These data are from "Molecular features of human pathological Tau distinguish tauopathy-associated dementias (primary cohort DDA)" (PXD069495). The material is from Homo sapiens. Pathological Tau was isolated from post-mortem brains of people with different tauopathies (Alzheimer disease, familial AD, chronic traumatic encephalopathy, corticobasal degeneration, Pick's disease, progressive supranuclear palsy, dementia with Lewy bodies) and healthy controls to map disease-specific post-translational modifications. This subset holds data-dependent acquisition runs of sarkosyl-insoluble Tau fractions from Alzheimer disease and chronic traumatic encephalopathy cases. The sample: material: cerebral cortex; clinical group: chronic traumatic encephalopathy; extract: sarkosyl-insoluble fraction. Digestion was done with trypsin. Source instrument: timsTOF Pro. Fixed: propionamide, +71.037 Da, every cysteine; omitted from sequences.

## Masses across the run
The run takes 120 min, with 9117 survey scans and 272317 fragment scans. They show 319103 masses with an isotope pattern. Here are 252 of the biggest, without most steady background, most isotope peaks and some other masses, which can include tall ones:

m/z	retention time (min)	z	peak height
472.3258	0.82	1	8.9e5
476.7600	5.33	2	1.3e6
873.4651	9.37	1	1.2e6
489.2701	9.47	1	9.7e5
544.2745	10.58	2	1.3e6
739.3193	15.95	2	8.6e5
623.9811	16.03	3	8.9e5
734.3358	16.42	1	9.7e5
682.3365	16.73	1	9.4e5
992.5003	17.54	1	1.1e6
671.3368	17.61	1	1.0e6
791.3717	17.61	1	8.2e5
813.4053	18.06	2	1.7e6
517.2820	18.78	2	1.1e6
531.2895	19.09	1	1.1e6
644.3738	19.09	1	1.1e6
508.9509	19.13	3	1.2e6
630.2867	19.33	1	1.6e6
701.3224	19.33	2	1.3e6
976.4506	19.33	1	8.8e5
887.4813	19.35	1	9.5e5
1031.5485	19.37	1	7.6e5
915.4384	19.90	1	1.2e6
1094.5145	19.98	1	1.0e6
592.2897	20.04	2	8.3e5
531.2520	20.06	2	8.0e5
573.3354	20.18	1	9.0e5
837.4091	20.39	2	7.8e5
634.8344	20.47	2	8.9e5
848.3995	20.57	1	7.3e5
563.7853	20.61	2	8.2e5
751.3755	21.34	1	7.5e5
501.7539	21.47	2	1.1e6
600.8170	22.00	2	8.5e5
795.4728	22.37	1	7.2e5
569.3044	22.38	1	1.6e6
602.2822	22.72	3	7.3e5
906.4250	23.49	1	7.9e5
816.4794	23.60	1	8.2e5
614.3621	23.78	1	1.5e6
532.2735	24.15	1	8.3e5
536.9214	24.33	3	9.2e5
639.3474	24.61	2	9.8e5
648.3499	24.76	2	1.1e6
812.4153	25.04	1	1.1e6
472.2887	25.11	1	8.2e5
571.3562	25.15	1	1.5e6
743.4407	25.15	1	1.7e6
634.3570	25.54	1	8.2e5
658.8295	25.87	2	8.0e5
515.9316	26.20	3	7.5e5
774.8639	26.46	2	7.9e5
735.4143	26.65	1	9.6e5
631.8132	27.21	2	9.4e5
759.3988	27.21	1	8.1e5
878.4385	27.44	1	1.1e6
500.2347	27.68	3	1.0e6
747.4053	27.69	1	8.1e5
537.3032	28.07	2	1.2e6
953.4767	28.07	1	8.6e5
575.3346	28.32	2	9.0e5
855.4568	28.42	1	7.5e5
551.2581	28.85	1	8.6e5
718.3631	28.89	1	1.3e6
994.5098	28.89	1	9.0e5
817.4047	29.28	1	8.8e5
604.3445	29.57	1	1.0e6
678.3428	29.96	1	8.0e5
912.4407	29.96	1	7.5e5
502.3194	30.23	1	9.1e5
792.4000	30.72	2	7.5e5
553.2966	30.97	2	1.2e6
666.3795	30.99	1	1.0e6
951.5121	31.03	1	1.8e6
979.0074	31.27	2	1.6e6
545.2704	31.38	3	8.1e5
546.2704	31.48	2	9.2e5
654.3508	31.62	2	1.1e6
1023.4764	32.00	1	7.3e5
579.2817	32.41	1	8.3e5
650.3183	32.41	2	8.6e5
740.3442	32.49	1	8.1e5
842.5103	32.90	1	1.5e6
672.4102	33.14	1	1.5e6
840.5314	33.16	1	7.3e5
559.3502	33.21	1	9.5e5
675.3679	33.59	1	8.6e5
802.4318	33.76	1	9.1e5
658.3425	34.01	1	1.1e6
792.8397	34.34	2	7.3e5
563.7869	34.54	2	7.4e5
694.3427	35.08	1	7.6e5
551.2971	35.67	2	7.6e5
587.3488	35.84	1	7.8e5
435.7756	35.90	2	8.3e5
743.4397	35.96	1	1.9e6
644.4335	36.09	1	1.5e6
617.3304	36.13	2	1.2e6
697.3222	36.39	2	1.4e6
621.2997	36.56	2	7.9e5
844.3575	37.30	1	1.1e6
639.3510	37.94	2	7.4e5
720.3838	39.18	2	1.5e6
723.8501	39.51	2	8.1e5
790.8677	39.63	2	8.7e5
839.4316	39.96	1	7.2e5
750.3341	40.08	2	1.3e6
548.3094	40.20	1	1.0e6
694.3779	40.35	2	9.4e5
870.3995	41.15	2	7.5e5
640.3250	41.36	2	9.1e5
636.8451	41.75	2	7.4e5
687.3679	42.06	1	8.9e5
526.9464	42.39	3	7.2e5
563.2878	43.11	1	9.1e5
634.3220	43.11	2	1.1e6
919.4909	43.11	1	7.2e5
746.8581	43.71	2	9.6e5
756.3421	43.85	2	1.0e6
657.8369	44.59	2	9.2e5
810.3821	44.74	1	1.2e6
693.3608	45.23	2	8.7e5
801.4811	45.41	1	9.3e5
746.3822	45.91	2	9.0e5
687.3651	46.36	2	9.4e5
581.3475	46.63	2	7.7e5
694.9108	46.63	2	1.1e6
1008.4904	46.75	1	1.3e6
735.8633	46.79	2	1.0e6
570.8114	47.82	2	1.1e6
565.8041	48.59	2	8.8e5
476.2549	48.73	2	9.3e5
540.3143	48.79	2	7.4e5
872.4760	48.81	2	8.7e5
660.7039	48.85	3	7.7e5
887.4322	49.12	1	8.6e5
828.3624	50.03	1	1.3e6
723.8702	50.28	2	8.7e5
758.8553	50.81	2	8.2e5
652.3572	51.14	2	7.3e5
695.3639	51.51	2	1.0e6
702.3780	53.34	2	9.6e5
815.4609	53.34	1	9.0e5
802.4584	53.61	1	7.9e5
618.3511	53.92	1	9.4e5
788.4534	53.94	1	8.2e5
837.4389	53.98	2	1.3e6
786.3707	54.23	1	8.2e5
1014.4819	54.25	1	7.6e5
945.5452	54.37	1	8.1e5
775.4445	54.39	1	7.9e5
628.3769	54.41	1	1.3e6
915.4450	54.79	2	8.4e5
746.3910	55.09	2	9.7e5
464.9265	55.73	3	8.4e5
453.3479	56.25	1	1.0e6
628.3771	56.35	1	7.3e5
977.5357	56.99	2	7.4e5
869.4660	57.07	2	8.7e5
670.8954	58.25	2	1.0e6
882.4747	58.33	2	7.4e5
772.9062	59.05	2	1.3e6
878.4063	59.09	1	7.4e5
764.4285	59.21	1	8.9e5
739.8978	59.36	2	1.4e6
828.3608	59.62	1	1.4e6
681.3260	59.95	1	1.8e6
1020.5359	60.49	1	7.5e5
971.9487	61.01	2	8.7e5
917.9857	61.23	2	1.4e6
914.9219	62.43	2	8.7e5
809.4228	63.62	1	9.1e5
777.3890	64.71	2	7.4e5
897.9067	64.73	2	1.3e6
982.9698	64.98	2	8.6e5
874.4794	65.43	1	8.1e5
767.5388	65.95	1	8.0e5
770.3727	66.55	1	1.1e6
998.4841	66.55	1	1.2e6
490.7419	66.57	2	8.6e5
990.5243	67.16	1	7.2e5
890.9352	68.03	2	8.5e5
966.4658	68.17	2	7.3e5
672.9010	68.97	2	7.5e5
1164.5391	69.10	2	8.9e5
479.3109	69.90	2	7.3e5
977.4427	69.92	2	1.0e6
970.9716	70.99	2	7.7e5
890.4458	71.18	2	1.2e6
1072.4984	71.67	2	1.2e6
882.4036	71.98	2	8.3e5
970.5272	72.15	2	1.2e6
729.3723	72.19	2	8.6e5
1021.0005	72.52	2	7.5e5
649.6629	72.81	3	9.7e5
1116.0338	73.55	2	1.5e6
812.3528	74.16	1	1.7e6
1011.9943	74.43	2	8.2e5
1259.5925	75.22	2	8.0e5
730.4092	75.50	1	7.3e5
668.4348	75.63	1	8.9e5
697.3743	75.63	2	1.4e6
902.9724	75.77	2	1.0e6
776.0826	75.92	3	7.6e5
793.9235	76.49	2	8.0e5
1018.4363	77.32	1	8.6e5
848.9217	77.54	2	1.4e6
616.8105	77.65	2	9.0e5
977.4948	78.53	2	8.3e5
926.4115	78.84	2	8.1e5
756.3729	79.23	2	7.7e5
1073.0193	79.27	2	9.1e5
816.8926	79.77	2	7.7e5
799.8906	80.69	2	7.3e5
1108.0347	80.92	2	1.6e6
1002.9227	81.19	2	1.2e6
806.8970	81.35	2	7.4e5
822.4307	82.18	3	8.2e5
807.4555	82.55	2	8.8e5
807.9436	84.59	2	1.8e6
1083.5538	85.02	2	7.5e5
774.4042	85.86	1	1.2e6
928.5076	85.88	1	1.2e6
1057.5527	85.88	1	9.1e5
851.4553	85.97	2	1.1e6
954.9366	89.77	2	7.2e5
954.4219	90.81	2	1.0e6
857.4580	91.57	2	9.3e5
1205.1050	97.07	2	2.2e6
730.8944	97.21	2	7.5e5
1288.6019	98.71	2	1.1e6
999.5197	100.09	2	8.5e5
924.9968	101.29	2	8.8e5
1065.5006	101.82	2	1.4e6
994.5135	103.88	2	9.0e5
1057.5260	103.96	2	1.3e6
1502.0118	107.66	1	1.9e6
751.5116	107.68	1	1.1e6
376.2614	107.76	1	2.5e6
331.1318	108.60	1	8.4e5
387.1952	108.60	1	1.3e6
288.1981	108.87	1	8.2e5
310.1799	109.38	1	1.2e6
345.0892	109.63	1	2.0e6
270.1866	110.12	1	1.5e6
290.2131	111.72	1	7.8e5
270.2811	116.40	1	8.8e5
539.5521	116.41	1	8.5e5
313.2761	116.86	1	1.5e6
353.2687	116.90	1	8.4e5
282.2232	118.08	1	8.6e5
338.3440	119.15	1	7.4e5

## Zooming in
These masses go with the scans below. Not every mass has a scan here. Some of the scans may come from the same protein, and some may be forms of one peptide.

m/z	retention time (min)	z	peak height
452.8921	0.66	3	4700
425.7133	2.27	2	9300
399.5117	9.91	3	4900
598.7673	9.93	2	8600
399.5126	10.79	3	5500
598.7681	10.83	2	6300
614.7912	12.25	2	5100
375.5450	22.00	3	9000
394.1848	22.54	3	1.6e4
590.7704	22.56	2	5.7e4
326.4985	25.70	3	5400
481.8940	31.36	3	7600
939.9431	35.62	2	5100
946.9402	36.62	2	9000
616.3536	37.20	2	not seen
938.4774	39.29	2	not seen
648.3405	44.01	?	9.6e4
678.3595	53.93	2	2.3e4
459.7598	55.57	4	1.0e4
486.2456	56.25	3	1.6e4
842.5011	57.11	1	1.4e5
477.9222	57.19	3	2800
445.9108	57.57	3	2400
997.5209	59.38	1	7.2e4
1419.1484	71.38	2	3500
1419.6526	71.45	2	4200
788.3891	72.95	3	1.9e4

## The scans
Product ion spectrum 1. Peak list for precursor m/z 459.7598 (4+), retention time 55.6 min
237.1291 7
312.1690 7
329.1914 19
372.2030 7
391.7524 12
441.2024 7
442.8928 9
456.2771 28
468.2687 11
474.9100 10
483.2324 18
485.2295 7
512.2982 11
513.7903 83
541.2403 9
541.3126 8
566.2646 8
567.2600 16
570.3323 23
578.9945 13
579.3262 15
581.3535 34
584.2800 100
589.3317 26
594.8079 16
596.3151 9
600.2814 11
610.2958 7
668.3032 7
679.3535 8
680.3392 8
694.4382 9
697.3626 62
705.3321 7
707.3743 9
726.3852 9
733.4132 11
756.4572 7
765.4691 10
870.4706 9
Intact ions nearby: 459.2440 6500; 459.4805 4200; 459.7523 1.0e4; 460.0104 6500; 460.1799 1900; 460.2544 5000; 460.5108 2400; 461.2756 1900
Top hit: FADIHIIGDINIRPNK (prob. 0.60)
Fragment assignments:
584.2800  b5+
513.7903  y9++
697.3626  b6+
570.3323  y10++
596.3151  b11-H2O++
679.3535  b6-H2O+
566.2646  b5-H2O+

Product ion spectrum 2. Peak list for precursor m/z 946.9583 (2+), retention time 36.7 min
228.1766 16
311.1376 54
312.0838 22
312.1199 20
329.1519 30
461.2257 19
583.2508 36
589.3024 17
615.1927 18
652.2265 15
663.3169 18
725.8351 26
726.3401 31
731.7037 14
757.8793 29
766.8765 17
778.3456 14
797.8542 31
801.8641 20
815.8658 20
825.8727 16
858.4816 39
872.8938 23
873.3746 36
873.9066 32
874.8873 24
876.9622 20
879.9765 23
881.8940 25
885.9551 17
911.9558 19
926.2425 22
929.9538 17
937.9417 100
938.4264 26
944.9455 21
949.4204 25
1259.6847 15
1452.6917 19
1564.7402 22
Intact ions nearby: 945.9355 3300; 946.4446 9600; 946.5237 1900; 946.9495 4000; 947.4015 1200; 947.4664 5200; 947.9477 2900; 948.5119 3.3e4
Top hit: EQAIGEYEDLRAENQK (prob. 0.90)
Fragment assignments:
937.9417  p-H2O++
311.1376  b3-H2O+
858.4816  y7+
873.9066  b15++
726.3401  y12++
329.1519  b3+
938.4264  p-NH3++
1564.7402  y13+
312.1199  b3-NH3+
589.3024  y5+

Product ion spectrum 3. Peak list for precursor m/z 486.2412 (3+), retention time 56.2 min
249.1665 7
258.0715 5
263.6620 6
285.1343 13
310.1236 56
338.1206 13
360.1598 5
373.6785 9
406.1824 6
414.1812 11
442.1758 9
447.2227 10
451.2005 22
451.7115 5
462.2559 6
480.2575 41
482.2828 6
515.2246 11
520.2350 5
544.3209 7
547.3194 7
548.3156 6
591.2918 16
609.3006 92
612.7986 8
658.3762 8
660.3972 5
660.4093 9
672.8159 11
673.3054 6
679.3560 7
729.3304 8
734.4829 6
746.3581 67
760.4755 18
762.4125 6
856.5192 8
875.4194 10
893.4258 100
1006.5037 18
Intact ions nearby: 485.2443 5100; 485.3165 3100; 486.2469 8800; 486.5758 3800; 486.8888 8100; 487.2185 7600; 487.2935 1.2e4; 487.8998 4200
Top hit: ICYIFHETFGR (prob. 0.99)
Fragment assignments:
893.4258  y7+
609.3006  y5+
746.3581  y6+
480.2575  y4+
451.2005  b3+
1006.5037  y8+
591.2918  y5-H2O+
285.1343  internal FH
515.2246  internal FHET
447.2227  y7++
875.4194  y7-H2O+
373.6785  y6++
729.3304  y6-NH3+

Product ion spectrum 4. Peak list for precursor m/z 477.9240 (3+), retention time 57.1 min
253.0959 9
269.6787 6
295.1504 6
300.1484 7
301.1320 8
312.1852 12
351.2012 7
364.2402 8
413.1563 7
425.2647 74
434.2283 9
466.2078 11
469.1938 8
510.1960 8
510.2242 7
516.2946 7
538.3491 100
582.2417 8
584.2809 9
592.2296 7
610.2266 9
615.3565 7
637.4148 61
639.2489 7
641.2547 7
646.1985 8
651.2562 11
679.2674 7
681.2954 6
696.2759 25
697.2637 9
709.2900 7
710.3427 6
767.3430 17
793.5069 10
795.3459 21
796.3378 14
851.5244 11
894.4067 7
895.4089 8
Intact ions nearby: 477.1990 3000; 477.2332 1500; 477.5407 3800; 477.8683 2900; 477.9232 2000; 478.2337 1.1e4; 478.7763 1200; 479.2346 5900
Top hit: NS(-18.01)PDWGGVVILHR (prob. 0.45) or NSPD(-18.01)WGGVVILHR (prob. 0.40)
The peaks do not settle the modification site.
Fragment assignments (top candidate):
538.3491  y4+
425.2647  y3+
637.4148  y5+
696.2759  b7+
795.3459  b8+
793.5069  y7+
582.2417  b5+
895.4089  b9+ M+1
301.1320  internal WGG
894.4067  b9+
639.2489  b6+
269.6787  y4++
295.1504  y2-NH3+

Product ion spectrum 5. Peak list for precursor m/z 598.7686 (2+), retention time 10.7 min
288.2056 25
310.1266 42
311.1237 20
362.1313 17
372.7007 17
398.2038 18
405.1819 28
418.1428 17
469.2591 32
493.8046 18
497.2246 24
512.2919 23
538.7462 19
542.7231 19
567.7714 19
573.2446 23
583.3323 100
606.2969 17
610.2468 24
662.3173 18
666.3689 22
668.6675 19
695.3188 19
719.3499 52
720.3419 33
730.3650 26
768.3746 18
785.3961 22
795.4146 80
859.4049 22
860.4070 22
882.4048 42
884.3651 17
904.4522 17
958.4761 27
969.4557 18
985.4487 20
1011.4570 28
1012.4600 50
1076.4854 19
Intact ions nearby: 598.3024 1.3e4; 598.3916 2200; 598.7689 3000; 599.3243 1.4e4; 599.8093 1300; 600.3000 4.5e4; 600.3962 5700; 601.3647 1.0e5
Top hit: CYEM(+15.99)ASHLR (prob. 0.99)
Fragment assignments:
583.3323  y5+
795.4146  y7-CH4SO+
310.1266  a2+
958.4761  y8-CH4SO+
730.3650  y6+
288.2056  y2+
512.2919  y4+
666.3689  y6-CH4SO+
859.4049  y7+
860.4070  y7+ M+1

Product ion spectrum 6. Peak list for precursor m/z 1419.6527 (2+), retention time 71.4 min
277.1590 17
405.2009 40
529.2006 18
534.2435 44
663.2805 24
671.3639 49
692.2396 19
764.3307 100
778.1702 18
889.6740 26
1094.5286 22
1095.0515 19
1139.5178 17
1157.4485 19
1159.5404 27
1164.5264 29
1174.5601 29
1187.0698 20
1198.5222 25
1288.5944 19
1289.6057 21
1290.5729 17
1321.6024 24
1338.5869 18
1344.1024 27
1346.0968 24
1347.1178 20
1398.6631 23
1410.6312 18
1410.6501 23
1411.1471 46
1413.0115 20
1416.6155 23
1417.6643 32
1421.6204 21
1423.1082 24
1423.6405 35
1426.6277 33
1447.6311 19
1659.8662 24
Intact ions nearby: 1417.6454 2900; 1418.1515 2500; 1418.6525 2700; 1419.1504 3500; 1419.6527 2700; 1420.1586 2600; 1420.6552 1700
Top hit: ETVIVEEQTEETQVTEEVTEEEEK isolated at M+1 (prob. 0.50) or ETVIVEEQ(+0.98)TEETQVTEEVTEEEEK (prob. 0.20) or ETVIVEEQTEETQ(+0.98)VTEEVTEEEEK (prob. 0.10)
Fragment assignments (top candidate):
764.3307  y6+
671.3639  b6+
534.2435  y4+
405.2009  y3+
1321.6024  y11+
663.2805  y5+
1346.0968  y23-NH3++
1410.6312  p-NH3++

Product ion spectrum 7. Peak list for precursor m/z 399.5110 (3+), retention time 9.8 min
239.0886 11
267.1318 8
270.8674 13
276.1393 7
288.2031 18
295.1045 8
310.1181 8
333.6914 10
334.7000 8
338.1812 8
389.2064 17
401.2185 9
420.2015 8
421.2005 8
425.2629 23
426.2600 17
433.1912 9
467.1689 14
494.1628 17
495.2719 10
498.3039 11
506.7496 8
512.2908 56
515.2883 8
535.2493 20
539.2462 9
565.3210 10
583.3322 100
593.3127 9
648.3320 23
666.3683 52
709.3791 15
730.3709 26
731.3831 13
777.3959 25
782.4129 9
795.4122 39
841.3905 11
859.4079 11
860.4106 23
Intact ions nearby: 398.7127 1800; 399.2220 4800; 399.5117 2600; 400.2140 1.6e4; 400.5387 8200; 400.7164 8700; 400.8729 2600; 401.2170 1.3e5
Same neutral mass as scan 5, in a different charge state. Shared peaks include that scan's y2+, y4+, y5+, y6+ and y7+.
Top hit: CYEM(+15.99)ASHLR (prob. 0.99)
Fragment assignments:
583.3322  y5+
512.2908  y4+
666.3683  y6-CH4SO+
795.4122  y7-CH4SO+
730.3709  y6+
425.2629  y3+
288.2031  y2+
841.3905  y7-H2O+
859.4079  y7+
495.2719  y4-NH3+
565.3210  y5-H2O+
421.2005  y7-H2O++
310.1181  a2+
338.1812  internal SHL

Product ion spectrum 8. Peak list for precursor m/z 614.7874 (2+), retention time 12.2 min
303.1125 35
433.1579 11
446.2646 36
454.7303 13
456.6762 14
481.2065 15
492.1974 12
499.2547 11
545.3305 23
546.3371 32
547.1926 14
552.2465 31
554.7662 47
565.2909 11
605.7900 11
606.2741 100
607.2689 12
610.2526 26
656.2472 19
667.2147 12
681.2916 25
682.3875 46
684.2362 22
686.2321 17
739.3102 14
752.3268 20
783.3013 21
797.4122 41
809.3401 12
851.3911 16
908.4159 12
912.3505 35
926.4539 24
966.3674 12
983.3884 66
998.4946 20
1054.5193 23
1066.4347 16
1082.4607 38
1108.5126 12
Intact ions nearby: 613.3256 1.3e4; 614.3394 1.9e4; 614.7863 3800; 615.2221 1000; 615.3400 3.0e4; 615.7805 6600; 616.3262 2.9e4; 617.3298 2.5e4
Top hit: CGAEDHVEAVK (prob. 0.99)
Fragment assignments:
606.2741  p-NH3++
983.3884  b9+
682.3875  y6+
797.4122  y7+
1082.4607  b10+
446.2646  y4+
912.3505  b8+
303.1125  b3+
926.4539  y8+
545.3305  y5+
1054.5193  y10+
684.2362  b6+
783.3013  b7+
656.2472  a6+
481.2065  internal EDHV
456.6762  b8++
547.1926  b5+
454.7303  y8-H2O++
492.1974  b9++
605.7900  p-H2O++
499.2547  y9++

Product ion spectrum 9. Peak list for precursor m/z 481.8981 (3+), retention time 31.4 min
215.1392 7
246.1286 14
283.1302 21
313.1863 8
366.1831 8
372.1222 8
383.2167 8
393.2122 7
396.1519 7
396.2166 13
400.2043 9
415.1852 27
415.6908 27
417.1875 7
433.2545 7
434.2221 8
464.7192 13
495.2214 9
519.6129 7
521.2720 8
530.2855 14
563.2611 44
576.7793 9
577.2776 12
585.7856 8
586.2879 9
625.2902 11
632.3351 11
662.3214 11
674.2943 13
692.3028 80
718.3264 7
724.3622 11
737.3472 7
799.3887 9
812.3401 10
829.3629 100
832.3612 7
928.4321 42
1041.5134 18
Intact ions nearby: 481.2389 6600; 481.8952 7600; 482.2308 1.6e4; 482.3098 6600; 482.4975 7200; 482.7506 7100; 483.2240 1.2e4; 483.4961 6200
Top hit: CVELVHEEMQR (prob. 0.99)
Fragment assignments:
829.3629  y6+
692.3028  y5+
563.2611  y4+
928.4321  y7+
415.6908  y6++ M+1
415.1852  y6++
1041.5134  y8+
246.1286  a2+
464.7192  y7++
674.2943  y5-H2O+
577.2776  y9-H2O++ M+1
812.3401  y6-NH3+
586.2879  y9++ M+1
576.7793  y9-H2O++
495.2214  internal VHEE
434.2221  y3+
585.7856  y9++
396.1519  internal HEE
417.1875  y3-NH3+

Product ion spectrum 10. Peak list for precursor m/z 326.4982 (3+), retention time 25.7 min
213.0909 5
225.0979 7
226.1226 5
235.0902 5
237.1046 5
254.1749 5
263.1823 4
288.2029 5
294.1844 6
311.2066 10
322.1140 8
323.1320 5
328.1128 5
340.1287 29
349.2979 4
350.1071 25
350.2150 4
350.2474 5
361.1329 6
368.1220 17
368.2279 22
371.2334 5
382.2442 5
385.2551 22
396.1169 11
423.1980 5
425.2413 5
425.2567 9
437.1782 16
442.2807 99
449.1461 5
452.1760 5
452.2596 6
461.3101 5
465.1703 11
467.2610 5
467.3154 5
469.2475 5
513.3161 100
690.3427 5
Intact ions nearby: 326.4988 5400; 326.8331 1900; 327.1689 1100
Top hit: PDDHAGPIR (prob. 0.99)
Fragment assignments:
513.3161  y5+
442.2807  y4+
385.2551  y3+
368.2279  y3-NH3+
368.1220  internal DDH
437.1782  a4+
465.1703  b4+
425.2567  y4-NH3+
213.0909  b2+
288.2029  y2+
328.1128  b3+

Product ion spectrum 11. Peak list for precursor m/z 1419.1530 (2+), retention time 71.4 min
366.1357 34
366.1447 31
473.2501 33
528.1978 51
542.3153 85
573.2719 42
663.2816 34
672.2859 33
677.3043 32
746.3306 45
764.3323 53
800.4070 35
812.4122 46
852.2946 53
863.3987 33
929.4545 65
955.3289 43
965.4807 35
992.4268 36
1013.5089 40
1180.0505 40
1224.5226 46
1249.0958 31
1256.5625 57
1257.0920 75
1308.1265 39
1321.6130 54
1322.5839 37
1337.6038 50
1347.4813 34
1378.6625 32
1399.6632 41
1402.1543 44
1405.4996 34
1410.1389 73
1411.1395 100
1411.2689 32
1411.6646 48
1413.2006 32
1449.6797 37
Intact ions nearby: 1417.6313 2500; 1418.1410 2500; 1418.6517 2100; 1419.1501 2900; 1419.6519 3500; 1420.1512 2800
Top hit: ETVIVEEQTEETQVTEEVTEEEEK (prob. 0.90)
Fragment assignments:
542.3153  b5+
1410.1389  p-H2O++
1321.6130  y11+
764.3323  y6+
746.3306  y6-H2O+
1449.6797  y12+
992.4268  y8+
800.4070  b7+
663.2816  y5+
863.3987  y7+

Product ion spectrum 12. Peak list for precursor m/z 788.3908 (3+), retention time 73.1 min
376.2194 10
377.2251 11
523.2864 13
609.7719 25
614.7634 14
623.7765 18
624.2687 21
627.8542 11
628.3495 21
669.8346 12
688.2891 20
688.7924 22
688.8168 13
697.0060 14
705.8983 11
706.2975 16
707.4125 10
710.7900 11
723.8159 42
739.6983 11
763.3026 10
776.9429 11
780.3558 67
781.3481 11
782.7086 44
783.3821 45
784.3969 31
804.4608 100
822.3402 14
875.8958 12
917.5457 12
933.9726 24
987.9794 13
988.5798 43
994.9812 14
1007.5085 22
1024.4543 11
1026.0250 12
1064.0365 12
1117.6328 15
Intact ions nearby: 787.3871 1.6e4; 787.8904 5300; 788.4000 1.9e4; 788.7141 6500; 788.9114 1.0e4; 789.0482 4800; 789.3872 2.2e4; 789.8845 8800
Top hit: KGET(-18.01)FSCM(+15.99)VGHEALPLAFTQK (prob. 0.15) or KGETFS(-18.01)CM(+15.99)VGHEALPLAFTQK (prob. 0.10) or KGE(-18.01)TFSCM(+15.99)VGHEALPLAFTQK (prob. 0.10)
The peaks do not settle the modification site.
Fragment assignments (top candidate):
804.4608  y7+
780.3558  b14++
782.7086  p-NH3+++
988.5798  y9+
723.8159  b13++
688.7924  b12++ M+1
688.2891  b12++
623.7765  b11++
1117.6328  y10+
614.7634  b11-H2O++
523.2864  y4+
917.5457  y8+
627.8542  y11++
705.8983  y13++
707.4125  y6+
376.2194  y3+

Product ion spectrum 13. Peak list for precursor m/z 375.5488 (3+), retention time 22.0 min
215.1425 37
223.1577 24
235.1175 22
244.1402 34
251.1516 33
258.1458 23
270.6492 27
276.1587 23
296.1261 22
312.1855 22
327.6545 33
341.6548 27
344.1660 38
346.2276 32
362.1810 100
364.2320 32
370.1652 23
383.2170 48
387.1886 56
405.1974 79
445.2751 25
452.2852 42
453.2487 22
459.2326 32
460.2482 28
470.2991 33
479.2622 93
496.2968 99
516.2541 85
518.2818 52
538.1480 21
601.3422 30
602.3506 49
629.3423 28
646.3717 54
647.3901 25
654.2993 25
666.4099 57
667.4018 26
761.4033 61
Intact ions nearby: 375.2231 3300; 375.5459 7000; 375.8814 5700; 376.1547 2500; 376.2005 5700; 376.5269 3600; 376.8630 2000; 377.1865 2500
Top hit: HLIDKLEEK (prob. 0.99)
Fragment assignments:
479.2622  b4+
405.1974  y3+
761.4033  y6+
387.1886  y3-H2O+
646.3717  y5+
518.2818  y4+
251.1516  b2+
470.2991  internal LIDK
364.2320  b3+
346.2276  b3-H2O+
629.3423  y5-NH3+
223.1577  a2+
276.1587  y2+
258.1458  y2-H2O+

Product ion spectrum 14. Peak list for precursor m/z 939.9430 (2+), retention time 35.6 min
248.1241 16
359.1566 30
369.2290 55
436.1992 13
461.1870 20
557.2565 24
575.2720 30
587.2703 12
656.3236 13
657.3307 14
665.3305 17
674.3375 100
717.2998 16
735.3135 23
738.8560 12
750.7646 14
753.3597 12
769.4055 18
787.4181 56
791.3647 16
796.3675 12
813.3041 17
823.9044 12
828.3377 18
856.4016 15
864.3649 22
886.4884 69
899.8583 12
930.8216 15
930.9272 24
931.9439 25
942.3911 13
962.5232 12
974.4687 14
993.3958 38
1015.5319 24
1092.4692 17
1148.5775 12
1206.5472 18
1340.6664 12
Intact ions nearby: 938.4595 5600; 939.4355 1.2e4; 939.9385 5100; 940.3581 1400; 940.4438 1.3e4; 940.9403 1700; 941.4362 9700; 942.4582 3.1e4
Top hit: SEKETVIVEEQTEETQ (prob. 0.90)
Fragment assignments:
674.3375  b6+
886.4884  b8+
787.4181  b7+
993.3958  y8+
575.2720  b5+
359.1566  y3-H2O+
557.2565  b5-H2O+
1015.5319  b9+
930.9272  p-H2O++
735.3135  y6+
864.3649  y7+
461.1870  internal TEET
769.4055  b7-H2O+
1092.4692  y9+
717.2998  y6-H2O+
248.1241  y2+
656.3236  b6-H2O+

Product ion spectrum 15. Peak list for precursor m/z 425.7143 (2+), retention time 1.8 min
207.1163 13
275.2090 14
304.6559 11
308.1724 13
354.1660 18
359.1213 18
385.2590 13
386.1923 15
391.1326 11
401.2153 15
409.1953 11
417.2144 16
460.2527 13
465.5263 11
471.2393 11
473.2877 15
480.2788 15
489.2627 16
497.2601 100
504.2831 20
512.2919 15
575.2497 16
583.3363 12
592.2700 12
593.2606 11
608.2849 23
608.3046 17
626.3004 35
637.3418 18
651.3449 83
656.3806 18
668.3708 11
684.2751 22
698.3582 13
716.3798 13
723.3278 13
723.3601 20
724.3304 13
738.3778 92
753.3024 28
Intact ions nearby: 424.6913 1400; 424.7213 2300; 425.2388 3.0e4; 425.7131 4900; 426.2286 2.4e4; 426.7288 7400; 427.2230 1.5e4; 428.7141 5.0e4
Top hit: no peptide assigned

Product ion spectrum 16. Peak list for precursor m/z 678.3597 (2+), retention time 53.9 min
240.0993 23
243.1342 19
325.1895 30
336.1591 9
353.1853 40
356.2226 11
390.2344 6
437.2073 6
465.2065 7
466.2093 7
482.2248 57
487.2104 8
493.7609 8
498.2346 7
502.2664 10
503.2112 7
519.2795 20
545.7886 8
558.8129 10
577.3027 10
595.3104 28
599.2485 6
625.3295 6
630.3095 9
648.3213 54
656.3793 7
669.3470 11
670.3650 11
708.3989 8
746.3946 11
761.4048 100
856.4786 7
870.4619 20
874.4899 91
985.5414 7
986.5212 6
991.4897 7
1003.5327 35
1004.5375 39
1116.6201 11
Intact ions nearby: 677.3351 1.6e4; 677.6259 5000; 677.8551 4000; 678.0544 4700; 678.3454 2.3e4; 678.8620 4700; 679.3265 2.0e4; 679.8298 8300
Top hit: (-17.03)-QQLELLEEDKK (prob. 0.99)
Fragment assignments:
761.4048  y6+
874.4899  y7+
482.2248  b4+
648.3213  y5+
353.1853  b3+
1004.5375  y8+ M+1
1003.5327  y8+
325.1895  a3+
595.3104  b5+
240.0993  b2+
519.2795  y4+
243.1342  internal LE
669.3470  p-H2O++
1116.6201  y9+
502.2664  y8++
577.3027  b5-H2O+
558.8129  y9++
336.1591  b3-NH3+
630.3095  y5-H2O+
708.3989  b6+
493.7609  y8-NH3++
856.4786  y7-H2O+
390.2344  y3+

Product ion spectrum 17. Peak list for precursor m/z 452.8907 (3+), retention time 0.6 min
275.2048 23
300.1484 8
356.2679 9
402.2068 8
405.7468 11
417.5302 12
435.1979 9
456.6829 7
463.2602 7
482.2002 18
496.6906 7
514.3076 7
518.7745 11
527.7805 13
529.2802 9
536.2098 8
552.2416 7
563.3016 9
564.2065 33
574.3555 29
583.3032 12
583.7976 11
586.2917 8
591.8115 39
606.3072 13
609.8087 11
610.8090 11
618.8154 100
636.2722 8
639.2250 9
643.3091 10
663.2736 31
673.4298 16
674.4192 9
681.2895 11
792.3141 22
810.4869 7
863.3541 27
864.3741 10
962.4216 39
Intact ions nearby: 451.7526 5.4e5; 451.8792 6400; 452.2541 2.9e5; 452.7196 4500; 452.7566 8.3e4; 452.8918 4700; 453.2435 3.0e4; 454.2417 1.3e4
Against scan 8, the neutral mass is about 128.09 Da heavier. The peaks in common include scan 8's b8++. Moved by the same mass, divided by the ion's charge: that scan's y4+ to 574.3555 (y5+ here), y5+ to 673.4298 (y6+ here), y6+ to 810.4869 (y7+ here), y9++ to 563.3016 (y10++ here).
Top hit: CGAEDHVEAVKK (prob. 0.99)
Fragment assignments:
591.8115  y11++
574.3555  y5+
275.2048  y2+
673.4298  y6+
527.7805  y9++
583.3032  y11-NH3++
518.7745  y9-H2O++
405.7468  y7++
563.3016  y10++
356.2679  y3-H2O+
463.2602  y8++
456.6829  b8++
810.4869  y7+

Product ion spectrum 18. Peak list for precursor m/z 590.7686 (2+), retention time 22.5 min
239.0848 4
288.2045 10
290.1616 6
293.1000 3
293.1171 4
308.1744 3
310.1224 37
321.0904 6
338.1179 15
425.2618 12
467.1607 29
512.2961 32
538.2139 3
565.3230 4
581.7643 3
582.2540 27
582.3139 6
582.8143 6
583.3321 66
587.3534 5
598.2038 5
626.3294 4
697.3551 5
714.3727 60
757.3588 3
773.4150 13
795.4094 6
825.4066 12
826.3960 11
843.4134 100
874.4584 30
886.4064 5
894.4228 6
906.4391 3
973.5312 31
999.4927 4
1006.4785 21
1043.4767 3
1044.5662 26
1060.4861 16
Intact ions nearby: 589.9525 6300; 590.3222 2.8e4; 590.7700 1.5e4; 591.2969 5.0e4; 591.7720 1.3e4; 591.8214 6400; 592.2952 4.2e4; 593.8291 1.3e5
Relative to scan 7, the neutral mass is about 15.99 Da lighter. The peaks in common include that scan's y2+, y3+, y4+ and y5+. Shifted by that mass: that scan's y6+ to 714.3727, y7+ to 843.4134.
Top hit: CYEMASHLR (prob. 0.99)
Fragment assignments:
843.4134  y7+
583.3321  y5+
714.3727  y6+
310.1224  a2+
512.2961  y4+
467.1607  b3+
582.2540  p-NH3++
1006.4785  y8+
338.1179  b2+
825.4066  y7-H2O+
425.2618  y3+
826.3960  y7-NH3+
288.2045  y2+
598.2038  b4+
565.3230  y5-H2O+
581.7643  p-H2O++
Likely co-fragmented peptide: HAVTGEAVELR, charge 2, m/z 591.32; its peaks: b3+ 308.1744, y5+ 587.3534, y7+ 773.4150, y9+ 973.5312, y10+ 1044.5662

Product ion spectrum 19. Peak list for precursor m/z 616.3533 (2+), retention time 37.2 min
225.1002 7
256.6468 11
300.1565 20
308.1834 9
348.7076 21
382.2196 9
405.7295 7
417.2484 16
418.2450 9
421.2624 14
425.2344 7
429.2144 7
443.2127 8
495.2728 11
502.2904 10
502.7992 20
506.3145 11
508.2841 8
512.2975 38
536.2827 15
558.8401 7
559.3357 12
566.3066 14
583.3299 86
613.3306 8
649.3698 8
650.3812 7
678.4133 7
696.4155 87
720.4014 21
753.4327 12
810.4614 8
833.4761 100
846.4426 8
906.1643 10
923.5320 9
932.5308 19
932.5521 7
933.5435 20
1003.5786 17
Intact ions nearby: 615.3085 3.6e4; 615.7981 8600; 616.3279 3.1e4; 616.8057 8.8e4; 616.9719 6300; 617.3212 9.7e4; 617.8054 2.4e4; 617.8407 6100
Top hit: DLAVHIAHSLR (prob. 0.99)
Fragment assignments:
833.4761  y7+
696.4155  y6+
583.3299  y5+
512.2975  y4+
348.7076  y6++
720.4014  b7+
300.1565  b3+
1003.5786  y9+
417.2484  y7++
536.2827  b5+
566.3066  y5-NH3+
495.2728  y4-NH3+
502.2904  y9++
649.3698  b6+
558.8401  y10++
678.4133  y6-H2O+
932.5521  y8+
225.1002  internal HS

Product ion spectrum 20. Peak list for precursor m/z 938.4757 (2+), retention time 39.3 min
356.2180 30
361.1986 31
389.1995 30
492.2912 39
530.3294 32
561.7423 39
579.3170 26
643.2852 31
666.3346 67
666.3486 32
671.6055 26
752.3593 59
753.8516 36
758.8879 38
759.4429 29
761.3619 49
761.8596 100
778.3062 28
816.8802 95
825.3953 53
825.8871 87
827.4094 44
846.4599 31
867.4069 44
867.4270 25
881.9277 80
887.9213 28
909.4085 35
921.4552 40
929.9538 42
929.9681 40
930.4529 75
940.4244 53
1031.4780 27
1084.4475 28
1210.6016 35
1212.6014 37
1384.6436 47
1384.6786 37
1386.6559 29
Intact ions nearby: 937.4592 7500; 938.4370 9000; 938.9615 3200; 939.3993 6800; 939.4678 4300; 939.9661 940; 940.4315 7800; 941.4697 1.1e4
Top hit: IIQHCSNYSTQELLR (prob. 0.99)
Fragment assignments:
816.8802  y13-NH3++
881.9277  y14++
930.4529  p-NH3++ M+1
666.3346  b5+
752.3593  y12-H2O++
825.3953  y13++
761.3619  y12++
1384.6436  y11+
867.4069  b7+
929.9538  p-NH3++
492.2912  b4+
1210.6016  y10+
530.3294  y4+
846.4599  y7+
356.2180  internal ELL
759.4429  y6+

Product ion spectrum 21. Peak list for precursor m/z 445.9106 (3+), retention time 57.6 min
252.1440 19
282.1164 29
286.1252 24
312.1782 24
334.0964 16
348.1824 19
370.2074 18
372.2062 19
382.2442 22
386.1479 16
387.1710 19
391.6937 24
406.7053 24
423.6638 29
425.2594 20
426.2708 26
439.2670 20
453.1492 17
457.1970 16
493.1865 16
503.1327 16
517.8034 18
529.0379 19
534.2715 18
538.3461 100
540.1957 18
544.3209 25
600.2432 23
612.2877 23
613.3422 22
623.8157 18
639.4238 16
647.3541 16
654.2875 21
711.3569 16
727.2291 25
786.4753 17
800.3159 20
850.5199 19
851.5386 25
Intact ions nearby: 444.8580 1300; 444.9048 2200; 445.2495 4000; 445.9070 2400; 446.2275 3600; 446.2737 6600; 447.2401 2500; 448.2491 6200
Top hit: SPDWGGVVILHR (prob. 0.70)
Fragment assignments:
538.3461  y4+
312.1782  y2+
600.2432  b6+
425.2594  y3+
850.5199  y8+

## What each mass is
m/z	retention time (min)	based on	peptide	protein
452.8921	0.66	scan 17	CGAEDHVEAVKK	AARSD1
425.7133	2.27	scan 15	unassigned	-
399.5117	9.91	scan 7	CYEM(+15.99)ASHLR	PFN1
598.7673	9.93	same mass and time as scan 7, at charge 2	CYEM(+15.99)ASHLR	PFN1
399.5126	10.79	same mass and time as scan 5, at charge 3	CYEM(+15.99)ASHLR	PFN1
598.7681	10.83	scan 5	CYEM(+15.99)ASHLR	PFN1
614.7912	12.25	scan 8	CGAEDHVEAVK	AARSD1
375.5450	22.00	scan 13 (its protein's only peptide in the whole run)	HLIDKLEEK	CABLES1 (rests on one peptide)
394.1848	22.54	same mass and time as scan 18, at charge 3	CYEMASHLR	PFN1
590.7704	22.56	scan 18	CYEMASHLR	PFN1
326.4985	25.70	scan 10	PDDHAGPIR	AARSD1
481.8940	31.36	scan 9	CVELVHEEMQR	DNM1L
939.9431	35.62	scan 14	SEKETVIVEEQTEETQ	NEFH
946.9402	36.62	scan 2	EQAIGEYEDLRAENQK	SHTN1
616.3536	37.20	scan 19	DLAVHIAHSLR	AARSD1
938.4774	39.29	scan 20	IIQHCSNYSTQELLR	DNM1L
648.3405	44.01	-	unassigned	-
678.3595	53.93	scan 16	(-17.03)-QQLELLEEDKK	SHTN1
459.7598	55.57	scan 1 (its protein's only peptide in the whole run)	FADIHIIGDINIRPNK (uncertain)	SLC12A1, if the peptide is right (rests on one peptide)
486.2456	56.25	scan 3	ICYIFHETFGR	DNM1L
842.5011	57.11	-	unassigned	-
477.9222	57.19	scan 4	NS(-18.01)PDWGGVVILHR (site uncertain)	AARSD1
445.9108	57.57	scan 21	SPDWGGVVILHR (uncertain)	AARSD1, if the peptide is right
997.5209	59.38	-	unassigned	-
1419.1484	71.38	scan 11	ETVIVEEQTEETQVTEEVTEEEEK	NEFH
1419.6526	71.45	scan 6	ETVIVEEQTEETQVTEEVTEEEEK isolated at M+1 (only a guess)	NEFH, if the peptide is right
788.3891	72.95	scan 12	KGET(-18.01)FSCM(+15.99)VGHEALPLAFTQK (only a guess)	Immunoglobulin alpha-2 heavy chain (P0DOX2) (or a close relative), if the peptide is right

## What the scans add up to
- Scans 2 and 16: 2 peptides of Shootin-1 (SHTN1, A0MZ66). These scans cover residues 18-33 and 308-318 of its 631 residues.
- Scans 3, 9 and 20: 3 peptides of Dynamin-1-like protein (DNM1L, O00429). These scans cover residues 366-376 and 431-456 of its 736 residues.
- Scans 4, 8, 10, 17 and 19: 5 peptides of Alanyl-tRNA editing protein Aarsd1 (AARSD1, Q9BTE6). These scans cover residues 189-197, 266-277 and 295-318 of its 412 residues. Scan 21 may belong here too.
- Scans 11 and 14: 2 peptides of Neurofilament heavy polypeptide (NEFH, P12036). These scans cover residues 450-476 of its 1020 residues. Scan 6 may belong here too.